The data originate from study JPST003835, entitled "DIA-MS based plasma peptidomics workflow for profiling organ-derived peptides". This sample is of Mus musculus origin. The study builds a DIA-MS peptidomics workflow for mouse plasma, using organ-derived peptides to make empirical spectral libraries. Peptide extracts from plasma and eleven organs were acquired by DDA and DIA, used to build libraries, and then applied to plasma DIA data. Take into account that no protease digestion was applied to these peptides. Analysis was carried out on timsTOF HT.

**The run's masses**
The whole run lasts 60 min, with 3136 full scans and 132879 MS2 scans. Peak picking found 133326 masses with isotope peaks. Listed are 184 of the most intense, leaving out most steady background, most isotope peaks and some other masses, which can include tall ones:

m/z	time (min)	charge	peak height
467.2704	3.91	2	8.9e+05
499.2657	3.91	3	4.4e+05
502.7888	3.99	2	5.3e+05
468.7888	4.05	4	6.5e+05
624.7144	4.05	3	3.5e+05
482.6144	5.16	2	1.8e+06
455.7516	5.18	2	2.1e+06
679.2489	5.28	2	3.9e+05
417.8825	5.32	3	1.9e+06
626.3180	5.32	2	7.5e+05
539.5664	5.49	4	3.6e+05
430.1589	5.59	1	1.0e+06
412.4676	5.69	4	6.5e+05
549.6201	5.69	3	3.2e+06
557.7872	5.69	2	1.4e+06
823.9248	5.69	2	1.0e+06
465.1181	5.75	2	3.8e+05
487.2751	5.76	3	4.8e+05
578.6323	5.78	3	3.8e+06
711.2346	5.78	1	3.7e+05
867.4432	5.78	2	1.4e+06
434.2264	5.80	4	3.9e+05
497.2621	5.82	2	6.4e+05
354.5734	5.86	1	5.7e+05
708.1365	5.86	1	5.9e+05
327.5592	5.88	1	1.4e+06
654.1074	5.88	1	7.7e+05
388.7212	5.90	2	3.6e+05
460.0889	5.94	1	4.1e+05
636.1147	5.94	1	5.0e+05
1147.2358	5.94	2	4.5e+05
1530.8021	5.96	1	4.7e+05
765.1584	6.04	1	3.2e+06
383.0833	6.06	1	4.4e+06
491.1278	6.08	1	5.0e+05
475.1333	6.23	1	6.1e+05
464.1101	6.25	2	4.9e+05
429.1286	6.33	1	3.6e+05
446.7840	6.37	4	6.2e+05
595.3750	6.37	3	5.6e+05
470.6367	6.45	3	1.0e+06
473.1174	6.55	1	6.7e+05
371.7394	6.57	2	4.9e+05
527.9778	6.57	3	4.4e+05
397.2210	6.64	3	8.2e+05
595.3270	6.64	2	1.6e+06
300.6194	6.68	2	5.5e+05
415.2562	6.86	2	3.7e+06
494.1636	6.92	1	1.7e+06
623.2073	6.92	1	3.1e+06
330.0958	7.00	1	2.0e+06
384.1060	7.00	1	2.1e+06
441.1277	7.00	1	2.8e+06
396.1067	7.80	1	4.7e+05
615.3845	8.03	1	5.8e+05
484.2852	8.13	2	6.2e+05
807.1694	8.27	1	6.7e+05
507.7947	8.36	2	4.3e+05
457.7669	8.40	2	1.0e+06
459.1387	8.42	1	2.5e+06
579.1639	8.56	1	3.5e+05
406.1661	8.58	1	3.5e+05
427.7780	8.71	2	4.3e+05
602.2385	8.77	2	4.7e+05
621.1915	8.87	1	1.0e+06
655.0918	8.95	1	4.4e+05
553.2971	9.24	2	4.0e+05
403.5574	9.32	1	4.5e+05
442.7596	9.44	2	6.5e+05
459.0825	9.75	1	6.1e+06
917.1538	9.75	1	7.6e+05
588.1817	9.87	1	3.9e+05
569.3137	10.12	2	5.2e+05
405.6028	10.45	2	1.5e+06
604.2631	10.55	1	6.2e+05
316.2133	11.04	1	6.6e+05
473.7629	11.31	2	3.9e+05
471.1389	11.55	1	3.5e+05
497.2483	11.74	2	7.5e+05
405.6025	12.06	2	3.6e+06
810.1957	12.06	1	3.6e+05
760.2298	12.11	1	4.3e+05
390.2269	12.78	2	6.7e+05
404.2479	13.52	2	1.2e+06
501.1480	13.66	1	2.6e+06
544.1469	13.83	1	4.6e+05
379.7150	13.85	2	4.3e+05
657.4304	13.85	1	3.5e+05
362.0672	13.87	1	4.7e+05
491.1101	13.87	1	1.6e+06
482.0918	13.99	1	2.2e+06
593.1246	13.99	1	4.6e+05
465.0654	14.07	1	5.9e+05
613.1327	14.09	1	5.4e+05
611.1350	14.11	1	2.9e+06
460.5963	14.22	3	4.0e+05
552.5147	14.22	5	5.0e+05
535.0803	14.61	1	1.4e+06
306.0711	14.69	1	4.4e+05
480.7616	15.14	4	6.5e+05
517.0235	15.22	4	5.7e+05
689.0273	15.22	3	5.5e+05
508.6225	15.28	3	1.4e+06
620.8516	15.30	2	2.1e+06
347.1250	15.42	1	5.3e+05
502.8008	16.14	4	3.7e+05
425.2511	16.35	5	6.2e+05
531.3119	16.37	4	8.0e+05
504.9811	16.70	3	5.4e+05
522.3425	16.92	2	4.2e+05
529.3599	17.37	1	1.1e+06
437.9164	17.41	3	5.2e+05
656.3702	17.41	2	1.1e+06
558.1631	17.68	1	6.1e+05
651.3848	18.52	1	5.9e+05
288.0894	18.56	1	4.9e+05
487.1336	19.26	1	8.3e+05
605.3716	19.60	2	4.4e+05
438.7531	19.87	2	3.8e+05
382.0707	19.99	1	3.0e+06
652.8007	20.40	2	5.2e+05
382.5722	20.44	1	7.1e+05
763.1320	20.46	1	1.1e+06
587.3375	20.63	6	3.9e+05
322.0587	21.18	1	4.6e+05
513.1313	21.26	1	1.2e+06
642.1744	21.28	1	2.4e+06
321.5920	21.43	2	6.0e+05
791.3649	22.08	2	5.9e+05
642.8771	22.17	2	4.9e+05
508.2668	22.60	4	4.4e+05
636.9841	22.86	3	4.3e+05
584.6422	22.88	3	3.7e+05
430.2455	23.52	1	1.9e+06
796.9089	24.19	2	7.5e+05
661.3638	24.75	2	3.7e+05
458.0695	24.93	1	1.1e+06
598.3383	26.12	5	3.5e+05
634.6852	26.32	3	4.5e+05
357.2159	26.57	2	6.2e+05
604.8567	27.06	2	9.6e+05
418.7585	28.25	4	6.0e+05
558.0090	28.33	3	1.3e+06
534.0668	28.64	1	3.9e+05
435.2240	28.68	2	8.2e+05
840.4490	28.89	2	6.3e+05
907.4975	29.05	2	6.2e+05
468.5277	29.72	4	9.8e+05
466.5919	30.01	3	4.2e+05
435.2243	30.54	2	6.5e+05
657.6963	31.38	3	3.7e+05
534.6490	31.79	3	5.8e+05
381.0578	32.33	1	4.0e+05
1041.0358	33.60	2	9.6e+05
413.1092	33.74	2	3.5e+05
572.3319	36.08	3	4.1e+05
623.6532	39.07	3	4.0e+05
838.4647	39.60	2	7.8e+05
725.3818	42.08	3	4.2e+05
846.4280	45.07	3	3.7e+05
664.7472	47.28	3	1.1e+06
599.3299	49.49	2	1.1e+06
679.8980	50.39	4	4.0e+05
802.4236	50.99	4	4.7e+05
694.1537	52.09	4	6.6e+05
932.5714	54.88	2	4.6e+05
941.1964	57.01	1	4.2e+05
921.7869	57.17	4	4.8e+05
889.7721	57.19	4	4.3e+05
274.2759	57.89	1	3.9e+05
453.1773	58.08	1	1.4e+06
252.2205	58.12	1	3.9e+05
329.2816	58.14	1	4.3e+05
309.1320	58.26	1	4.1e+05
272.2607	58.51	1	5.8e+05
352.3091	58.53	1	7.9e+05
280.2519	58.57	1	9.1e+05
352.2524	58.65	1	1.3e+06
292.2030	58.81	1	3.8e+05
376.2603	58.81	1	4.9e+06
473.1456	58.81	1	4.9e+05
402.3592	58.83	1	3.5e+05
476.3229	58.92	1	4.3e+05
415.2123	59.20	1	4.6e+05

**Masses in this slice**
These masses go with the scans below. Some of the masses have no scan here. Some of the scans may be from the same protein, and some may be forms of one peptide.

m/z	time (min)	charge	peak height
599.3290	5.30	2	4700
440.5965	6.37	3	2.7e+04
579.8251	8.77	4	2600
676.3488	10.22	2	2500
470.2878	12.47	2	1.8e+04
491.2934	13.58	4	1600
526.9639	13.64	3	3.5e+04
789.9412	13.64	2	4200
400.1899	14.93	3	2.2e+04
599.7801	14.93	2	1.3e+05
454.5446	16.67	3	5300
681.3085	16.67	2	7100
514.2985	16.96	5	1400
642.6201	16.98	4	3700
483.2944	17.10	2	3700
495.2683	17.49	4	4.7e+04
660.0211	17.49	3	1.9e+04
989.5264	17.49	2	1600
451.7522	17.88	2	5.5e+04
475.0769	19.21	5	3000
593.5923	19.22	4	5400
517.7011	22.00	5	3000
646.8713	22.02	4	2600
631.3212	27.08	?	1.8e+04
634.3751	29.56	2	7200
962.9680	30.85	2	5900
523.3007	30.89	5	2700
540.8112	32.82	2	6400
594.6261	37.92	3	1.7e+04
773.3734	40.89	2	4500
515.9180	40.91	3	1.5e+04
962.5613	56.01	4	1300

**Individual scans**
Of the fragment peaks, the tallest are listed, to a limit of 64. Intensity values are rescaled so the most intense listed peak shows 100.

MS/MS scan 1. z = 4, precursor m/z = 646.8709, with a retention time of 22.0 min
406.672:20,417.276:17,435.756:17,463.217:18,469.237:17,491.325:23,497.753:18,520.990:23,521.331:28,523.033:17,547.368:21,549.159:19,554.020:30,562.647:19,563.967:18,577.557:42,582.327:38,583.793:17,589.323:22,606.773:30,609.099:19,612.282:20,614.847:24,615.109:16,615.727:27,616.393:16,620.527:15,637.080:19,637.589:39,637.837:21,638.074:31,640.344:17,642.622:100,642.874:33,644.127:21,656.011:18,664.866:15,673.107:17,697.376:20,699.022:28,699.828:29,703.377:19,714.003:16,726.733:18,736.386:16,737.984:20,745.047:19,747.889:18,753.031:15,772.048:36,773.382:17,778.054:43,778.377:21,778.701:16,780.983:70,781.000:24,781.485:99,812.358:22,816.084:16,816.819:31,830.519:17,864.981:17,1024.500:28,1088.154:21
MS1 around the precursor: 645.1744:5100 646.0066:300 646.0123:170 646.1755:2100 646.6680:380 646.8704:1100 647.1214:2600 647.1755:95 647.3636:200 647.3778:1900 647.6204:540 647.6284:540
Likeliest peptide: HSSVSNEALVPKQDLPQIKRPLK, 0.60
Source protein: Required for meiotic nuclear division protein 1 homolog (Rmnd1, Q8CI78), if the peptide is right
Assignments:
* 642.622 = parent-NH3^4
* 781.485 = y13^2 isotope
* 780.983 = y13^2
* 582.327 = internal PKQDL
* 642.874 = parent-NH3^4 isotope
* 554.020 = y14^3
* 1024.500 = b10
* 520.990 = y13^3
* 812.358 = b8
* 406.672 = b8^2
* 612.282 = b6
* 463.217 = b9^2
* 830.519 = y14^2
* 469.237 = internal PKQD

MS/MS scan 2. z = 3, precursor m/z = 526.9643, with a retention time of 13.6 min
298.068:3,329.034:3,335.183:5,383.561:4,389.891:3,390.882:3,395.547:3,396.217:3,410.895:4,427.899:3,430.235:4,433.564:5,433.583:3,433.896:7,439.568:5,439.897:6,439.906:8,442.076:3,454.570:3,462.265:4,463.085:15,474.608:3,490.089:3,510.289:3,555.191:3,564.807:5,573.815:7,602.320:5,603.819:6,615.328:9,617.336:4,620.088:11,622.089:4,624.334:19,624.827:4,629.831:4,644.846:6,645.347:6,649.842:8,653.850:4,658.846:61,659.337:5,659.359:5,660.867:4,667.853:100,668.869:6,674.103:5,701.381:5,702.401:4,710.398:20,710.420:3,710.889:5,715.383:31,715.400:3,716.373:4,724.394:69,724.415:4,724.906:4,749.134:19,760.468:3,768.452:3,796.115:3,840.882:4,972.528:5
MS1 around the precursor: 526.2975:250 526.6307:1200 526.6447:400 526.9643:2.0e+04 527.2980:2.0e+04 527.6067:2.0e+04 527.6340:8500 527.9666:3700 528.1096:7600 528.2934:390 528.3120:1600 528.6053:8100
Likeliest peptide: AGPHIKRGNNTTSLL, 0.90
Source protein: Cytochrome b-c1 complex subunit 2, mitochondrial (Uqcrc2, Q9DB77)
Assignments:
* 667.853 = b13^2
* 724.394 = b14^2
* 658.846 = b13-H2O^2
* 715.383 = b14-H2O^2
* 624.334 = b12^2
* 615.328 = b12-H2O^2
* 573.815 = b11^2
* 668.869 = y12-NH3^2
* 659.337 = b13-NH3^2
* 564.807 = b11-H2O^2
* 760.468 = b7

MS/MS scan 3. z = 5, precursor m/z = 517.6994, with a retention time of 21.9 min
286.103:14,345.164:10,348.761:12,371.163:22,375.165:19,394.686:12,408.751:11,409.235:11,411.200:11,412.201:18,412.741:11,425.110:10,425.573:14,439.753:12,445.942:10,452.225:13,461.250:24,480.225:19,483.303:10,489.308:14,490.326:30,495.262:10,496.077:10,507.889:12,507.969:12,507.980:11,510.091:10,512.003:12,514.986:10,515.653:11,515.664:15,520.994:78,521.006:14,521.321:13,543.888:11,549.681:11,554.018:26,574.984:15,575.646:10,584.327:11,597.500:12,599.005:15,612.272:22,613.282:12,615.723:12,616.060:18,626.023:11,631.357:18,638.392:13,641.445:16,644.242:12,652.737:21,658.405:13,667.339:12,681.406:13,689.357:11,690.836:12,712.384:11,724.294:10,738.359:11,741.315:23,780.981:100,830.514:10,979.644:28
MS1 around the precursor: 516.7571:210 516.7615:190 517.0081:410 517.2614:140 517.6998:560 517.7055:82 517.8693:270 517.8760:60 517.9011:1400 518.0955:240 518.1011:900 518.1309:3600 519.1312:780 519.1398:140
Likeliest peptide: HSSVSNEALVPKQDLPQIKRPLK, 0.90
Source protein: Required for meiotic nuclear division protein 1 homolog (Rmnd1, Q8CI78)
Assignments:
* 780.981 = y13^2
* 520.994 = y13^3
* 490.326 = y8^2
* 979.644 = y8
* 554.018 = y14^3
* 741.315 = b7
* 371.163 = b7^2
* 612.272 = b6
* 480.225 = b5-H2O
* 641.445 = y5
* 658.405 = y17^3
* 411.200 = b4
* 689.357 = b13^2
* 738.359 = b14-NH3^2
* 445.942 = y11^3
* 830.514 = y14^2
* 724.294 = b7-NH3

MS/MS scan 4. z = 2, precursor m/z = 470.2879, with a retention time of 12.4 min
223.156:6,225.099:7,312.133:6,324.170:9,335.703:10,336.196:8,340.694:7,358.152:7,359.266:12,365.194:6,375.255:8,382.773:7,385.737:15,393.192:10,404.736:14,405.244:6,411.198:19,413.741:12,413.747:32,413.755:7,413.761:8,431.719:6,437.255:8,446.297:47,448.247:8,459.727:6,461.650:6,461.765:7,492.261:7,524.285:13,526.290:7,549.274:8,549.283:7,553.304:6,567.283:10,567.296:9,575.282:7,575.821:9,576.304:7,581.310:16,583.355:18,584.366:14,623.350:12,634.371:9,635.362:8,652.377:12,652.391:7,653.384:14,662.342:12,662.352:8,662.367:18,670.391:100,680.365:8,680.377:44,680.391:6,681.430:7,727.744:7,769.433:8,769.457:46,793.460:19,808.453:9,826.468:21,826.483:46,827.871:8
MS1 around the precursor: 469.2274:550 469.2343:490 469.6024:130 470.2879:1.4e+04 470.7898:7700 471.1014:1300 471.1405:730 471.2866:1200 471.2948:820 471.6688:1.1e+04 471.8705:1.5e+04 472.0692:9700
Likeliest peptide: LGVSHSVLK, 0.99
Source protein: Cytochrome b-c1 complex subunit 2, mitochondrial (Uqcrc2, Q9DB77)
Assignments:
* 670.391 = y6
* 446.297 = y4
* 826.483 = y8
* 769.457 = y7
* 680.377 = b7
* 411.198 = internal VSHS
* 793.460 = b8
* 583.355 = y5
* 662.367 = b7-H2O
* 581.310 = b6
* 404.736 = y8-H2O^2
* 413.741 = y8^2
* 652.377 = y6-H2O
* 359.266 = y3
* 335.703 = y6^2
* 324.170 = internal VSH
* 808.453 = y8-H2O
* 437.255 = internal HSVL
* 340.694 = b7^2
* 461.765 = parent-NH3^2
* 225.099 = internal SH
* 312.133 = internal SHS

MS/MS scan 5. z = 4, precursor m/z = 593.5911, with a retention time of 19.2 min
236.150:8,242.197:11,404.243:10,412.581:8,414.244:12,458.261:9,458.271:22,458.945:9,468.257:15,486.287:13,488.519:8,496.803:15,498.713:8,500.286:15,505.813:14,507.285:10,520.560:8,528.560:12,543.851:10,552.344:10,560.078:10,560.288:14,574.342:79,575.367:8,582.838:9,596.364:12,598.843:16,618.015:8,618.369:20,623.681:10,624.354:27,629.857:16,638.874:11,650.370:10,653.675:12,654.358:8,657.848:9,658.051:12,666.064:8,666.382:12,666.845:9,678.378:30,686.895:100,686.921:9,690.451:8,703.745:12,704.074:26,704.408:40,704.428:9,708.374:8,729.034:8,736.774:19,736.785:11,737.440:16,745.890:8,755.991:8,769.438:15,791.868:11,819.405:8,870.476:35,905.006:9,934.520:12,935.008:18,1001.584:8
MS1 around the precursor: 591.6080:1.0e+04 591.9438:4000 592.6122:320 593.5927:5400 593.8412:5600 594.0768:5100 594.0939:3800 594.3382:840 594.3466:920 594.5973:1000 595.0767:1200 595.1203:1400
Likeliest peptide: YVIKKGFYPQPTPRALRTVH, 0.90
Source protein: Estradiol 17-beta-dehydrogenase 2 (Hsd17b2, P51658)
Assignments:
* 686.895 = y12^2
* 574.342 = y10^2
* 704.408 = y18^3 2nd isotope
* 870.476 = y15^2
* 678.378 = y12-NH3^2
* 704.074 = y18^3 isotope
* 736.774 = y19^3
* 629.857 = y11-NH3^2
* 500.286 = b8^2
* 703.745 = y18^3
* 934.520 = y16^2
* 507.285 = b13^3
* 458.261 = y12^3

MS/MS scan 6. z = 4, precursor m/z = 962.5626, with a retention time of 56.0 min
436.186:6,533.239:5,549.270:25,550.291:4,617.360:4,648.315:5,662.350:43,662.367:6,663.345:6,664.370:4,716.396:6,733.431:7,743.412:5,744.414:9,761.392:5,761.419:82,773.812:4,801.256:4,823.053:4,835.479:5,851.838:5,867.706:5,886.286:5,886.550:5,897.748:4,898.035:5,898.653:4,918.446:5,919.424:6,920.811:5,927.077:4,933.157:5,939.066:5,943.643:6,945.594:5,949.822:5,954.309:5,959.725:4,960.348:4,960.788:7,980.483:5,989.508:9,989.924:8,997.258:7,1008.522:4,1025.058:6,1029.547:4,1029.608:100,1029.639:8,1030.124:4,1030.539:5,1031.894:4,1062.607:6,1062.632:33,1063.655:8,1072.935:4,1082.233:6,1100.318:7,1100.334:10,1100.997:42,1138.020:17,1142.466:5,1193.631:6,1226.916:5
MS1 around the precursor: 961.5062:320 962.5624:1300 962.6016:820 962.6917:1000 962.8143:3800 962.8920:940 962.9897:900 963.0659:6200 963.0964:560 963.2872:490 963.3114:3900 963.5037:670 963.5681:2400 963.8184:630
Likeliest peptide: no peptide assigned

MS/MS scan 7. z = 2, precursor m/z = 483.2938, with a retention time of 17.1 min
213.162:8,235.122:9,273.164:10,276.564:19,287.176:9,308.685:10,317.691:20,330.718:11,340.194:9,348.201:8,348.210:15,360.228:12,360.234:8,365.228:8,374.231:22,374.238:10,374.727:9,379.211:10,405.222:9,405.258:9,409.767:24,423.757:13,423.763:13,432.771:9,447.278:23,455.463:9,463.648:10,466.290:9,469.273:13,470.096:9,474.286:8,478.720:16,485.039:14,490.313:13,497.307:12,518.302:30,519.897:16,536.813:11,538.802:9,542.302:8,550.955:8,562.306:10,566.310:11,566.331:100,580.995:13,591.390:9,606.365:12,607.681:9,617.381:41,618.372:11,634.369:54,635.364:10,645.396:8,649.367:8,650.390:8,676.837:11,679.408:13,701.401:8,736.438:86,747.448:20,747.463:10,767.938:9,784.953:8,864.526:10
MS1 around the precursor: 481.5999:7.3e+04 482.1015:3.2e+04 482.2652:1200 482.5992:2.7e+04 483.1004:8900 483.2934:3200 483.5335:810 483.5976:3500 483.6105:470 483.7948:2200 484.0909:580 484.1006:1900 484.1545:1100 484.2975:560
Likeliest peptide: TKGIPHLVT, 0.99
Source protein: Small ribosomal subunit protein eS4 (Rps4x, P62702)
Assignments:
* 566.331 = y5
* 736.438 = y7
* 634.369 = b6
* 374.231 = b7^2
* 317.691 = b6^2
* 747.448 = b7
* 423.763 = b8^2
* 679.408 = y6
* 469.273 = y4
* 497.307 = b5
* 308.685 = b6-H2O^2
* 864.526 = y8
* 235.122 = internal PH
* 287.176 = b3
* 405.222 = internal GIPH
* 432.771 = y8^2
* 474.286 = parent-H2O^2
* 365.228 = b7-H2O^2
* 348.201 = internal IPH
* 213.162 = internal LV

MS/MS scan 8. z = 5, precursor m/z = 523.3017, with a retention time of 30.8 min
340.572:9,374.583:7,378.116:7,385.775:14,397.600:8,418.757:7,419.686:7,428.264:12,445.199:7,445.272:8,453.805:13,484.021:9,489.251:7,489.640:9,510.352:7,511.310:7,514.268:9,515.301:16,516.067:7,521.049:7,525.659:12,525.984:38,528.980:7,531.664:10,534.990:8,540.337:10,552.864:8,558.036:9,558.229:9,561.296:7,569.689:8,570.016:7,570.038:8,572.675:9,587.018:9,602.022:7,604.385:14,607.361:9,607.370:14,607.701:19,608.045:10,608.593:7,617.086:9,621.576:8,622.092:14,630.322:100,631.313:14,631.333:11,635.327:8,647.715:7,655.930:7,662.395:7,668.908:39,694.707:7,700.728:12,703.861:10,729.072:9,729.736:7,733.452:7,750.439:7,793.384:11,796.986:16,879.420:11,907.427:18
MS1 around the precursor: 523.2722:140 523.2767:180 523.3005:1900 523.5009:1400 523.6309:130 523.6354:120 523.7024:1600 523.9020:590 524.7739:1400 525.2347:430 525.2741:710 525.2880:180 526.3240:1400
Likeliest peptide: GRTLSDYNIQKESTLHLVLRLR, 0.90
Source protein: Ubiquitin-ribosomal protein eL40 fusion protein (Uba52, P62984) (or a close relative)
Assignments:
* 630.322 = b6
* 668.908 = y11^2
* 607.701 = y15^3 isotope
* 907.427 = b8
* 796.986 = y13^2
* 515.301 = b5
* 607.370 = y15^3
* 604.385 = y10^2
* 453.805 = y7^2
* 428.264 = b4
* 793.384 = b7
* 531.664 = y13^3
* 729.072 = y18^3
* 340.572 = y8^3
* 510.352 = y8^2

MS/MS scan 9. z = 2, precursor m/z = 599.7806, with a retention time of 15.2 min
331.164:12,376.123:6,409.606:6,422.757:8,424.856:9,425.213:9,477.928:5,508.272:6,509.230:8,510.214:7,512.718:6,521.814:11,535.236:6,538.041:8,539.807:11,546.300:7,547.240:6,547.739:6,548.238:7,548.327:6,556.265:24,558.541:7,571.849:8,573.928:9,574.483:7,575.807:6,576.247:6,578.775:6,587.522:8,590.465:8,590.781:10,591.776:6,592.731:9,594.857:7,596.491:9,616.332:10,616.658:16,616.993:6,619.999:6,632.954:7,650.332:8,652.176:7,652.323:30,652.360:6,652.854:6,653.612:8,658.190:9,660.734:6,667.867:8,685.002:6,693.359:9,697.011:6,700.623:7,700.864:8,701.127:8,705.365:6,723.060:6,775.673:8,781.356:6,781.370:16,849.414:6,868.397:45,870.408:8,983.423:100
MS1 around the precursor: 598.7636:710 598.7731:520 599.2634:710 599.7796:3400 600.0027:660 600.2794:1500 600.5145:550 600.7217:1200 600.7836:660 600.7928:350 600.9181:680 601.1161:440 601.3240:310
Likeliest peptide: SKDSEGSWFR, 0.99
Source protein: Protein NipSnap homolog 1 (Nipsnap1, O55125)
Assignments:
* 983.423 = y8
* 868.397 = y7
* 652.323 = y5
* 556.265 = y9^2
* 331.164 = b3
* 590.781 = parent-H2O^2
* 547.240 = b5
* 512.718 = b9^2
* 781.356 = y6
* 508.272 = y3

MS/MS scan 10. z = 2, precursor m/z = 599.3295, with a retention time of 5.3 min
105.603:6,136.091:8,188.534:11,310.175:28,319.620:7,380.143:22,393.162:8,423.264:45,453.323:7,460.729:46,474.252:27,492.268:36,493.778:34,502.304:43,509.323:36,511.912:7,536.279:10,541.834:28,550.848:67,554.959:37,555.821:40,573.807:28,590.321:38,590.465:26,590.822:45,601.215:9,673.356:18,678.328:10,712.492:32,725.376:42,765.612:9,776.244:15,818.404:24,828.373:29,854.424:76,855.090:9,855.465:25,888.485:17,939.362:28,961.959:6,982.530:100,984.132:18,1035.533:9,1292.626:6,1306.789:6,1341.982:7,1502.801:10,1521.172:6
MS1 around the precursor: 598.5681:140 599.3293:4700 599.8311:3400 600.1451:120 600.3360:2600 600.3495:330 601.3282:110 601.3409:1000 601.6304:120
Likeliest peptide: SKKETSNLYK, 0.99
Source protein: Protein NipSnap homolog 1 (Nipsnap1, O55125)
Assignments:
* 982.530 = y8
* 854.424 = y7
* 423.264 = y3
* 590.822 = parent-NH3^2
* 725.376 = y6
* 555.821 = y9^2
* 590.321 = parent-H2O^2
* 310.175 = y2
* 888.485 = b8

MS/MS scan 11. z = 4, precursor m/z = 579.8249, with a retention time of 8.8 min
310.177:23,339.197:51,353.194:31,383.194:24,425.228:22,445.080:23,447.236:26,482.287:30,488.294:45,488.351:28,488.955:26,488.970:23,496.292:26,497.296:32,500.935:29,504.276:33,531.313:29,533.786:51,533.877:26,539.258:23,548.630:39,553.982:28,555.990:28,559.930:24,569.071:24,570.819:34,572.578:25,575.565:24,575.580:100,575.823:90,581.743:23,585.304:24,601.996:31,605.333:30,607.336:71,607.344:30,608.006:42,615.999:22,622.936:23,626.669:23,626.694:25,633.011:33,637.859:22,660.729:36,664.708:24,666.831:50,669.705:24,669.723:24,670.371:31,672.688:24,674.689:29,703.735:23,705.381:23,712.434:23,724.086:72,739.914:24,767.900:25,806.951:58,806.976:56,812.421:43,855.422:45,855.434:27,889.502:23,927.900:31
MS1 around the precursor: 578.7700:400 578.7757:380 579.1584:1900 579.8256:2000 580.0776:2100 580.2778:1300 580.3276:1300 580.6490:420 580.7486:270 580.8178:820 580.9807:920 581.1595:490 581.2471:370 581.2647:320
Likeliest peptide: PRKDAHSTLLSKKETSNLYK, 0.90
Source protein: Protein NipSnap homolog 1 (Nipsnap1, O55125)
Assignments:
* 607.336 = y16^3
* 488.294 = b13^3
* 353.194 = b6^2
* 447.236 = b8^2
* 575.565 = parent-NH3^4
* 669.705 = b18^3
* 310.177 = y2
* 705.381 = b6

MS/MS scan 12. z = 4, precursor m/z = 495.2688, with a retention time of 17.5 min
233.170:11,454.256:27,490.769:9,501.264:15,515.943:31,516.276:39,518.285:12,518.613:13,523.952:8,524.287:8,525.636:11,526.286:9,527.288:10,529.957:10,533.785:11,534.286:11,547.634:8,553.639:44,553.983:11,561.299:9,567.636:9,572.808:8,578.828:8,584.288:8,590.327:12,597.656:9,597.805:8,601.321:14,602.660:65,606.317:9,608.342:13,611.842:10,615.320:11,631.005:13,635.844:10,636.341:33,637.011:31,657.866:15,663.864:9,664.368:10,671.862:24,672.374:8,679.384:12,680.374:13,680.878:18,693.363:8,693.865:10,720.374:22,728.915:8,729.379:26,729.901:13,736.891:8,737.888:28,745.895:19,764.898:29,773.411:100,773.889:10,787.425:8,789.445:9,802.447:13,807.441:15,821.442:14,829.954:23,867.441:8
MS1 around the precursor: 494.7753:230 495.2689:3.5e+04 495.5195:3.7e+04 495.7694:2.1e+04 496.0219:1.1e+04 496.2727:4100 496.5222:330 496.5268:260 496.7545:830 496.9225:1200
Likeliest peptide: ATFIADHIRHHAKYLNA, 0.99
Source protein: S-formylglutathione hydrolase (Esd, Q9R0P3)
Assignments:
* 773.411 = y13^2
* 602.660 = y15^3
* 553.639 = y14^3
* 516.276 = y13^3 isotope
* 636.341 = y16^3
* 515.943 = y13^3
* 764.898 = y13-NH3^2
* 737.888 = y12^2
* 729.379 = y12-NH3^2
* 671.862 = y11-NH3^2
* 829.954 = y14^2
* 680.878 = y11^2 isotope
* 821.442 = y14-NH3^2
* 608.342 = y5
* 680.374 = y11^2
* 679.384 = y6
* 611.842 = y10^2
* 490.769 = parent-H2O^4
* 572.808 = b10-H2O^2

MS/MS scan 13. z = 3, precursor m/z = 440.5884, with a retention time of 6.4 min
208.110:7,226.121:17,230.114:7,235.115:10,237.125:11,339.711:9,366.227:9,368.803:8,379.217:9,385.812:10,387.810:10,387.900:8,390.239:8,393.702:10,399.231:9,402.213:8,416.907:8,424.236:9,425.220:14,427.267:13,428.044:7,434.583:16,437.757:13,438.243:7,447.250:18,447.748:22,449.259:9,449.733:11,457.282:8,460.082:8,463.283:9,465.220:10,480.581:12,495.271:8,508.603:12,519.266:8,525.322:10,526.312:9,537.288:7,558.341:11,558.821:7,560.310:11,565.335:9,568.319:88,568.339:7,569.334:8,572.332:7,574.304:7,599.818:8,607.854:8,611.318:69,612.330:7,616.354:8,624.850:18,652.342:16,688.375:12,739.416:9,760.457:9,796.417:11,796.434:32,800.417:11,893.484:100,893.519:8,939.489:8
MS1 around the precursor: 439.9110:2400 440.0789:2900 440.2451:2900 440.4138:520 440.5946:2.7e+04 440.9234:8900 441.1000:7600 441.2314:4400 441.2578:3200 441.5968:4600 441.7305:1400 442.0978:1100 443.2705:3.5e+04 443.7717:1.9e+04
Likeliest peptide: ALKNPGKYRSVS, 0.99
Source protein: S-formylglutathione hydrolase (Esd, Q9R0P3)
Assignments:
* 893.484 = y8
* 568.319 = y10^2
* 611.318 = y5
* 796.434 = y7
* 447.250 = y8^2
* 624.850 = y11^2
* 434.583 = parent-H2O^3
* 427.267 = b4
* 739.416 = y6
* 616.354 = y11-NH3^2
* 416.907 = y11^3
* 607.854 = b11^2
* 495.271 = y9-H2O^2
* 438.243 = y8-H2O^2

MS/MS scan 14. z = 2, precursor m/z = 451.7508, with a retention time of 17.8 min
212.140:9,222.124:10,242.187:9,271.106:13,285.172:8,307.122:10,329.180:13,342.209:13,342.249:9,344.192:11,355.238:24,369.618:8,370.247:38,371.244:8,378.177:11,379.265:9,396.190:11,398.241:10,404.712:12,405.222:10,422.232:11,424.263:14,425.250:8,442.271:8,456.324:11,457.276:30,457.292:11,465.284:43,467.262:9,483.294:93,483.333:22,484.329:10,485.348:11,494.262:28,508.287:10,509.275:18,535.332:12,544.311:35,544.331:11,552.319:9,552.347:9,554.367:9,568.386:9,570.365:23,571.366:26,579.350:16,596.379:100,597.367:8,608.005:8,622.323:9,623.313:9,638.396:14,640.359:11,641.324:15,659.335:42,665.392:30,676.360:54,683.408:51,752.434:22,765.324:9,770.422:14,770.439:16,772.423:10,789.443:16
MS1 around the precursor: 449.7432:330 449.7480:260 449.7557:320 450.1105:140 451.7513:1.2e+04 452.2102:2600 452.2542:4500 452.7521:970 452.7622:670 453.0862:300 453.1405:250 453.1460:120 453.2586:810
Likeliest peptide: [Acetyl]-ALKQISSN, 0.99
Source protein: S-formylglutathione hydrolase (Esd, Q9R0P3)
Assignments:
* 596.379 = b5
* 483.294 = b4
* 676.360 = y6
* 683.408 = b6
* 465.284 = b4-H2O
* 659.335 = y6-NH3
* 370.247 = internal LKQ
* 665.392 = b6-H2O
* 457.276 = internal KQIS
* 355.238 = b3
* 752.434 = b7-H2O
* 770.439 = b7
* 789.443 = y7
* 579.350 = b5-NH3
* 342.209 = b6^2
* 329.180 = internal QIS
* 307.122 = y3
* 772.423 = y7-NH3
* 242.187 = internal LK

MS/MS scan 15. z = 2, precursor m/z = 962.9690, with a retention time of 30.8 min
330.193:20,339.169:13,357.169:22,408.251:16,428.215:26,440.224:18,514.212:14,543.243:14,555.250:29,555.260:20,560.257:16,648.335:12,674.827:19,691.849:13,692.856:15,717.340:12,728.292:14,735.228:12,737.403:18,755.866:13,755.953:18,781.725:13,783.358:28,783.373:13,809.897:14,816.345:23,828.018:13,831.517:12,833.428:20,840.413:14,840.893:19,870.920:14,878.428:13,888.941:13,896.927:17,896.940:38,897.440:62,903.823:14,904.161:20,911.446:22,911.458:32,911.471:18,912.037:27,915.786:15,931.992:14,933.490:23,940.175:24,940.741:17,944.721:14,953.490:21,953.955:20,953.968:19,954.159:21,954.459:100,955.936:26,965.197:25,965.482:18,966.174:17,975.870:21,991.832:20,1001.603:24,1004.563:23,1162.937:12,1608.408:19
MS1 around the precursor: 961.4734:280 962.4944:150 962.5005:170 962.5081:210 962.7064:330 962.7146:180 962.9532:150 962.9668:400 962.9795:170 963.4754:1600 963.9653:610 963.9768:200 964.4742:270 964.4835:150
Likeliest peptide: [Acetyl]-AGSVADSDAVVKLDDGHLN, 0.99
Source protein: Galectin-related protein (Lgalsl, Q8VED9)
Assignments:
* 954.459 = parent-NH3^2
* 897.440 = y18-H2O^2
* 896.940 = b18^2
* 911.458 = y8
* 555.250 = y5
* 783.358 = y7
* 428.215 = b5
* 816.345 = b9
* 953.955 = parent-H2O^2
* 440.224 = y4
* 543.243 = b6
* 339.169 = b4-H2O
* 691.849 = y13^2
* 648.335 = y12^2

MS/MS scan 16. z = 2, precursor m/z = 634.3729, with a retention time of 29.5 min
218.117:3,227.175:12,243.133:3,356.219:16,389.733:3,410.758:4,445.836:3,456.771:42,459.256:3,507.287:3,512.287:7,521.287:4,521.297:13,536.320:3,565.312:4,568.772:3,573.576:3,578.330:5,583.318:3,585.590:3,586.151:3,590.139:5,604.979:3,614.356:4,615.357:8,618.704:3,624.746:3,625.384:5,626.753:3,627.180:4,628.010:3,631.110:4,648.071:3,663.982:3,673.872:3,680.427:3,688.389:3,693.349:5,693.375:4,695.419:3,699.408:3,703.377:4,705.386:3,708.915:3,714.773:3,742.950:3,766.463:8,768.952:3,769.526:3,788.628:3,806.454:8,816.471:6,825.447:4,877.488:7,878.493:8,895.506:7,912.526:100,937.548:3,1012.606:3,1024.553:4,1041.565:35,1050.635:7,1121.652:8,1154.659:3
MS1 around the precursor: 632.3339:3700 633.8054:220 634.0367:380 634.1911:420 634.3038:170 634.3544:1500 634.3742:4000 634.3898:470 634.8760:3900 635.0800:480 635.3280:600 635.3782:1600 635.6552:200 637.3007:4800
Likeliest peptide: IIEPSLRQLAQ, 0.99
Source protein: Ubiquitin-ribosomal protein eL40 fusion protein (Uba52, P62984)
Assignments:
* 912.526 = y8
* 456.771 = y8^2
* 1041.565 = y9
* 356.219 = b3
* 227.175 = b2
* 615.357 = y5
* 1050.635 = b9
* 512.287 = y9-H2O^2
* 895.506 = y8-NH3
* 521.287 = y9^2
* 1024.553 = y9-NH3
* 1154.659 = y10
* 218.117 = y2
* 937.548 = b8
* 243.133 = internal IE
* 459.256 = y4
* 695.419 = internal PSLRQL

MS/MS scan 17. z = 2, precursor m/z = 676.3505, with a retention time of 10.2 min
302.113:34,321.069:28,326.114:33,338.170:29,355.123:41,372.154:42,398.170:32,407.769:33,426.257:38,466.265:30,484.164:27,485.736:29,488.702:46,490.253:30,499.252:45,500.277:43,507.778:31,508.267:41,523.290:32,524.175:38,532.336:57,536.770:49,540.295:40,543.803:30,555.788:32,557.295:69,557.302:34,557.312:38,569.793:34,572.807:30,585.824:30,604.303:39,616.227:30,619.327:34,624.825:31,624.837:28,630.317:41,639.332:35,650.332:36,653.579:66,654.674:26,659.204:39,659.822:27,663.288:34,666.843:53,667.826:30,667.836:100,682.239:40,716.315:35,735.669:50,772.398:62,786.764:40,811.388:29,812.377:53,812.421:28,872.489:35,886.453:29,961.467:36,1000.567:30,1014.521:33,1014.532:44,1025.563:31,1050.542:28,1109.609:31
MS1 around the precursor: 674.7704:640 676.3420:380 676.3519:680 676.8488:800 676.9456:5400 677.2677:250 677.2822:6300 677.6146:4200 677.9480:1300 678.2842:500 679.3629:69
Likeliest peptide: NQEEKSLGKVYG, 0.99
Source protein: Phosphatidylinositol-glycan-specific phospholipase D (Gpld1, O70362)
Assignments:
* 667.836 = parent-NH3^2
* 557.295 = b10^2
* 812.377 = b7-NH3
* 499.252 = b9-NH3^2
* 372.154 = b3
* 630.317 = b11-NH3^2
* 355.123 = b3-NH3
* 426.257 = y8^2
* 716.315 = b6
* 619.327 = y11^2
* 1014.521 = b9
* 523.290 = y5
* 466.265 = y4
* 338.170 = y3
* 811.388 = b7-H2O
* 484.164 = b4-NH3

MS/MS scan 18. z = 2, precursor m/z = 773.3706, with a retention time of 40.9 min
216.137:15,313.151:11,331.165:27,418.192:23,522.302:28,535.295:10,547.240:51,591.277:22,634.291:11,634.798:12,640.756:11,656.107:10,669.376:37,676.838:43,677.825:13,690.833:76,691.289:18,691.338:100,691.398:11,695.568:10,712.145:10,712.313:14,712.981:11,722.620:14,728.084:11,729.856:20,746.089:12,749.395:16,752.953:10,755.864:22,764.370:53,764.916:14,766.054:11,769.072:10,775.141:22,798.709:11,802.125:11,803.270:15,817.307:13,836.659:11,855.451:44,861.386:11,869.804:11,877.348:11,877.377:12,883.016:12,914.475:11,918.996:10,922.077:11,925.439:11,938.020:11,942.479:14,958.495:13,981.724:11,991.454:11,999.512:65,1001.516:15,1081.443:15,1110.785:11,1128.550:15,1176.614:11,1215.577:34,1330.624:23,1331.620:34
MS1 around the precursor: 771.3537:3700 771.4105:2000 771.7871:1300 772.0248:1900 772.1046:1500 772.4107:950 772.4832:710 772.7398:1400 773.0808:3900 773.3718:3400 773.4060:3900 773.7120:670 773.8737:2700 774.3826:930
Compared with scan 9, the neutral mass is about 347.18 Da heavier. Shared peaks include that scan's b3 and b5. Moved by the same mass: scan 9's y3 to 855.451 (y6 here), y5 to 999.512 (y8 here), y6 to 1128.550 (y9 here), y7 to 1215.577 (y10 here), y8 to 1330.624 (y11 here).
Likeliest peptide: SKDSEGSWFRSLF, 0.99
Source protein: Protein NipSnap homolog 1 (Nipsnap1, O55125)
Assignments:
* 691.338 = b12^2 isotope
* 690.833 = b12^2
* 999.512 = y8
* 764.370 = parent-H2O^2
* 547.240 = b5
* 855.451 = y6
* 669.376 = y5
* 1331.620 = y11 isotope
* 1215.577 = y10
* 522.302 = y4
* 331.165 = b3
* 418.192 = b4
* 1330.624 = y11
* 729.856 = y12^2
* 691.289 = b7
* 216.137 = b2
* 1128.550 = y9
* 942.479 = y7
* 877.377 = b8
* 634.798 = b11^2 isotope
* 313.151 = b3-H2O
* 925.439 = y7-NH3
* 634.291 = b11^2

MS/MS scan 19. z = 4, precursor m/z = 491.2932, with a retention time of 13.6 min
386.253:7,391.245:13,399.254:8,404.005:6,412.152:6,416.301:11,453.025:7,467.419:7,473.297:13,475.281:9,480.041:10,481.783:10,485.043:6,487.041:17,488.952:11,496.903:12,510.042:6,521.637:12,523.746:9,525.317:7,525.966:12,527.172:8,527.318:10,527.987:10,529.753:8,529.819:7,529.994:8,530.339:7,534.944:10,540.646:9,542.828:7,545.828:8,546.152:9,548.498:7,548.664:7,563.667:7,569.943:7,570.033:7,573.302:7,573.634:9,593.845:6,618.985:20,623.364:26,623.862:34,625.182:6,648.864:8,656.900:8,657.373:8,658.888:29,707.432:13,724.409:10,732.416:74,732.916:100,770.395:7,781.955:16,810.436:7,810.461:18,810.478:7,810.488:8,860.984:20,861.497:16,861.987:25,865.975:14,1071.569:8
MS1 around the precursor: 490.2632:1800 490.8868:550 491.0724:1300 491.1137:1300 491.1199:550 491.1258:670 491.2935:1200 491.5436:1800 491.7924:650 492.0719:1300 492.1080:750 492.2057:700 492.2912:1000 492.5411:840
Likeliest peptide: KLTGVFAPRPSTGPHKLR, 0.90
Source protein: Small ribosomal subunit protein eS4 (Rps4x, P62702)
Assignments:
* 732.916 = y13^2 isotope
* 732.416 = y13^2
* 623.862 = y11^2 isotope
* 658.888 = y12^2
* 623.364 = y11^2
* 860.984 = y16^2
* 810.461 = y15^2
* 487.041 = parent-NH3^4
* 781.955 = y14^2
* 707.432 = y6
* 521.637 = y14^3
* 416.301 = y3
* 540.646 = y15^3
* 525.317 = b10-H2O^2

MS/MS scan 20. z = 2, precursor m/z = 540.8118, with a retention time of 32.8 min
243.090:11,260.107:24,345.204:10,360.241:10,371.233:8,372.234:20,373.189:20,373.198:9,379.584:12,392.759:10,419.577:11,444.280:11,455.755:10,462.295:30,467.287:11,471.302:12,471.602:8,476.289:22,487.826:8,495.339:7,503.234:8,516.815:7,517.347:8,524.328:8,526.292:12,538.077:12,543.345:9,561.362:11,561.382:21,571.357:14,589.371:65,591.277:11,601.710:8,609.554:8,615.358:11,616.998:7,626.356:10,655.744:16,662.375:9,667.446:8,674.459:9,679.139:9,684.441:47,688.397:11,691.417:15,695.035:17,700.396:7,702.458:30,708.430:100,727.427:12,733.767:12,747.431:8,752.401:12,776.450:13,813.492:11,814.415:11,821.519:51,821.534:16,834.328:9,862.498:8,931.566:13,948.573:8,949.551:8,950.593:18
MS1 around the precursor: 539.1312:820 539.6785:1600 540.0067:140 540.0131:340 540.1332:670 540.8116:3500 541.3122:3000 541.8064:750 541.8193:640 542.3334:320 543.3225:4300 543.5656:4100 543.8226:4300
Likeliest peptide: MQIFVKTLT, 0.99
Source protein: Ubiquitin-ribosomal protein eL40 fusion protein (Uba52, P62984) (or a close relative)
Assignments:
* 708.430 = y6
* 821.519 = y7
* 462.295 = y4
* 260.107 = b2
* 476.289 = internal FVKT
* 373.189 = b3
* 931.566 = y8-H2O
* 561.362 = y5
* 444.280 = y4-H2O
* 543.345 = y5-H2O
* 747.431 = b6
* 503.234 = b4-NH3

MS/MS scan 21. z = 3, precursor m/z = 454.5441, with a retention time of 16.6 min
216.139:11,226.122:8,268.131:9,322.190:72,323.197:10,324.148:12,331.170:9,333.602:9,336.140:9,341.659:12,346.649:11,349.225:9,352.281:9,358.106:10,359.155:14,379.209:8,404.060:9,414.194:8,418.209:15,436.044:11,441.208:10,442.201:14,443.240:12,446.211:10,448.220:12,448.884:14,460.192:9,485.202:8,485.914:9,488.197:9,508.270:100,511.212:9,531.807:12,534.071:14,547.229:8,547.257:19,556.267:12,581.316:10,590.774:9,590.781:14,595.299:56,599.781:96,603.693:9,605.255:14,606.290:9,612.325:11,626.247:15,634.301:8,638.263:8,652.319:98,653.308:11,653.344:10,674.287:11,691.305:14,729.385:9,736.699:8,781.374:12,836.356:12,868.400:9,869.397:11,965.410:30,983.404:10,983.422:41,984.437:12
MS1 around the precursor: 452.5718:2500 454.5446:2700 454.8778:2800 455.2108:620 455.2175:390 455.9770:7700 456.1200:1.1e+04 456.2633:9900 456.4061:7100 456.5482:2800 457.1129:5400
Against scan 9, this peptide measures about 163.06 Da heavier. Shared peaks include that scan's y3, y5, y7, y8 and y9^2.
Likeliest peptide: YSKDSEGSWFR, 0.99
Source protein: Protein NipSnap homolog 1 (Nipsnap1, O55125)
Assignments:
* 508.270 = y3
* 652.319 = y5
* 599.781 = y10^2
* 322.190 = y2
* 595.299 = y4
* 983.422 = y8
* 965.410 = y8-H2O
* 547.257 = y9-H2O^2
* 781.374 = y6
* 836.356 = b8-H2O
* 556.267 = y9^2
* 346.649 = b6-H2O^2
* 868.400 = y7
* 590.774 = y10-H2O^2
* 634.301 = y5-H2O

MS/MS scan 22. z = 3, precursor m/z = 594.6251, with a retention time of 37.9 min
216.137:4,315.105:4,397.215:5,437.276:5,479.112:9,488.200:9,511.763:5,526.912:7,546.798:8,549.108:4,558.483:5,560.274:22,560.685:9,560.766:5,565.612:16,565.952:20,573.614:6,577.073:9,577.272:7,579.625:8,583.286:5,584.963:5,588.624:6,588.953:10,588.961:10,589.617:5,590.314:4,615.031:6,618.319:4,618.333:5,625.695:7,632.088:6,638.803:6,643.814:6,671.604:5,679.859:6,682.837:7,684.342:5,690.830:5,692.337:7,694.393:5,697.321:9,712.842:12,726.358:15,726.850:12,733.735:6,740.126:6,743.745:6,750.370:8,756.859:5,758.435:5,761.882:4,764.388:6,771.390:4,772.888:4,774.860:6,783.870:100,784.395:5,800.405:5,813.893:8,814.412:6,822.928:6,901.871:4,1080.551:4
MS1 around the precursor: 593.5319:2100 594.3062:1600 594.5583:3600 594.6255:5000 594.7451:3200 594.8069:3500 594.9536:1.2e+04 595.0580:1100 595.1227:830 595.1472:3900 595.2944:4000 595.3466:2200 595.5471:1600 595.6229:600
Against scan 18, this peptide measures about 236.13 Da heavier. Recurring here: scan 18's b2 and b12^2. Moved by the same mass: that scan's y4 to 758.435 (y6 here).
Likeliest peptide: SKDSEGSWFRSLFVH, 0.99
Source protein: Protein NipSnap homolog 1 (Nipsnap1, O55125)
Assignments:
* 783.870 = y13^2
* 565.612 = y14^3
* 726.358 = y12^2
* 588.953 = parent-NH3^3
* 588.961 = parent-H2O^3 isotope
* 813.893 = b14^2
* 682.837 = y11^2
* 588.624 = parent-H2O^3
* 774.860 = y13-H2O^2
* 690.830 = b12^2
* 758.435 = y6
* 216.137 = b2
* 618.319 = y10^2

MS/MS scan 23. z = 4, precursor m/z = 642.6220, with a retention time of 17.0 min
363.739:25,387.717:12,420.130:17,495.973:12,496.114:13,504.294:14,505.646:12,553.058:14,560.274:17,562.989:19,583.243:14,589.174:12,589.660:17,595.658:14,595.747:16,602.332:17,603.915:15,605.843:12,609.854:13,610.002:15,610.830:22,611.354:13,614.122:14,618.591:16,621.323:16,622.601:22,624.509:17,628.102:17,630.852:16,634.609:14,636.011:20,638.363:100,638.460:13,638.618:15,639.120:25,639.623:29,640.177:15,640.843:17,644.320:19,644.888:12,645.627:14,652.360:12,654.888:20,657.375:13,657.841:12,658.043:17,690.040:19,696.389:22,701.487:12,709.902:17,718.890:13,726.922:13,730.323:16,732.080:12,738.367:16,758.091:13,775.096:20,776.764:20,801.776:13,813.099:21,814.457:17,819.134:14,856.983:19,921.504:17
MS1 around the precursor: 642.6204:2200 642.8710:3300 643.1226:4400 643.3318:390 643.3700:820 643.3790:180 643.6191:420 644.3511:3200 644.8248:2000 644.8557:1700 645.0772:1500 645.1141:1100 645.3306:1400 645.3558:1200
Likeliest peptide: KLKNNKEYLEFRKERSKMLL, 0.90
Source protein: Protein NipSnap homolog 1 (Nipsnap1, O55125)
Assignments:
* 638.363 = parent-NH3^4
* 363.739 = b6^2
* 775.096 = b18^3
* 856.983 = y13^2
* 709.902 = y11-H2O^2
* 921.504 = y14^2
* 630.852 = b10^2
* 638.618 = parent-NH3^4 isotope
* 657.375 = y15^3

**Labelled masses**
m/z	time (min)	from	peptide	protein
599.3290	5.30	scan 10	SKKETSNLYK	Nipsnap1
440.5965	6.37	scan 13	ALKNPGKYRSVS	Esd
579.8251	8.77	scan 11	PRKDAHSTLLSKKETSNLYK	Nipsnap1
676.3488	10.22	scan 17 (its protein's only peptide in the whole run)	NQEEKSLGKVYG	Gpld1 (rests on one peptide)
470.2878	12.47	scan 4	LGVSHSVLK	Uqcrc2
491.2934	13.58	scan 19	KLTGVFAPRPSTGPHKLR	Rps4x
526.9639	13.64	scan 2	AGPHIKRGNNTTSLL	Uqcrc2
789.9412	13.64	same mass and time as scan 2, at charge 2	AGPHIKRGNNTTSLL	Uqcrc2
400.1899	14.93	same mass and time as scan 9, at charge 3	SKDSEGSWFR	Nipsnap1
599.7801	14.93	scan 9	SKDSEGSWFR	Nipsnap1
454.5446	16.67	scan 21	YSKDSEGSWFR	Nipsnap1
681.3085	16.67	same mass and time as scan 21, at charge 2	YSKDSEGSWFR	Nipsnap1
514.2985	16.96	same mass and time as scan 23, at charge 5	KLKNNKEYLEFRKERSKMLL	Nipsnap1
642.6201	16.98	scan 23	KLKNNKEYLEFRKERSKMLL	Nipsnap1
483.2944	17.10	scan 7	TKGIPHLVT	Rps4x
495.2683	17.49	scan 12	ATFIADHIRHHAKYLNA	Esd
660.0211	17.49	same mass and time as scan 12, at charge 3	ATFIADHIRHHAKYLNA	Esd
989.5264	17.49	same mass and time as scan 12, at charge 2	ATFIADHIRHHAKYLNA	Esd
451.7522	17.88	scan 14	[Acetyl]-ALKQISSN	Esd
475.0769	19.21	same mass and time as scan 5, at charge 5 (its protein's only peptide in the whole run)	YVIKKGFYPQPTPRALRTVH	Hsd17b2 (rests on one peptide)
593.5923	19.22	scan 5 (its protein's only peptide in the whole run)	YVIKKGFYPQPTPRALRTVH	Hsd17b2 (rests on one peptide)
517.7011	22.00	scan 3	HSSVSNEALVPKQDLPQIKRPLK	Rmnd1
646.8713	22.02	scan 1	HSSVSNEALVPKQDLPQIKRPLK (uncertain)	Rmnd1, if the peptide is right
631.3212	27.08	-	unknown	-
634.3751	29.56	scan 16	IIEPSLRQLAQ	Uba52
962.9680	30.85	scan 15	[Acetyl]-AGSVADSDAVVKLDDGHLN	Lgalsl
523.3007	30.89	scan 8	GRTLSDYNIQKESTLHLVLRLR	Uba52 (or a close relative)
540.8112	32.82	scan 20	MQIFVKTLT	Uba52 (or a close relative)
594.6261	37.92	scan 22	SKDSEGSWFRSLFVH	Nipsnap1
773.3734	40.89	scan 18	SKDSEGSWFRSLF	Nipsnap1
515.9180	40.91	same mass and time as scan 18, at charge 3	SKDSEGSWFRSLF	Nipsnap1
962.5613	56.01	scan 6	unknown	-

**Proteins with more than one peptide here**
- Scans 2 and 4: 2 peptides of Cytochrome b-c1 complex subunit 2, mitochondrial (Uqcrc2, Q9DB77). These scans cover residues 223-231 and 295-309 of its 453 residues.
- Scans 7 and 19: 2 peptides of Small ribosomal subunit protein eS4 (Rps4x, P62702). These scans cover residues 22-39 and 133-141 of its 263 residues.
- Scans 8, 16 and 20: 3 peptides of Ubiquitin-ribosomal protein eL40 fusion protein (Uba52, P62984). These scans cover residues 1-9, 53-74 and 77-87 of its 128 residues. 2 of the peptides could also come from a close relative.
- Scans 9, 10, 11, 18, 21, 22 and 23: 7 peptides of Protein NipSnap homolog 1 (Nipsnap1, O55125). These scans cover residues 35-50, 54-73 and 141-160 of its 284 residues.
- Scans 12, 13 and 14: 3 peptides of S-formylglutathione hydrolase (Esd, Q9R0P3). These scans cover residues 2-9, 159-170 and 266-282 of its 282 residues.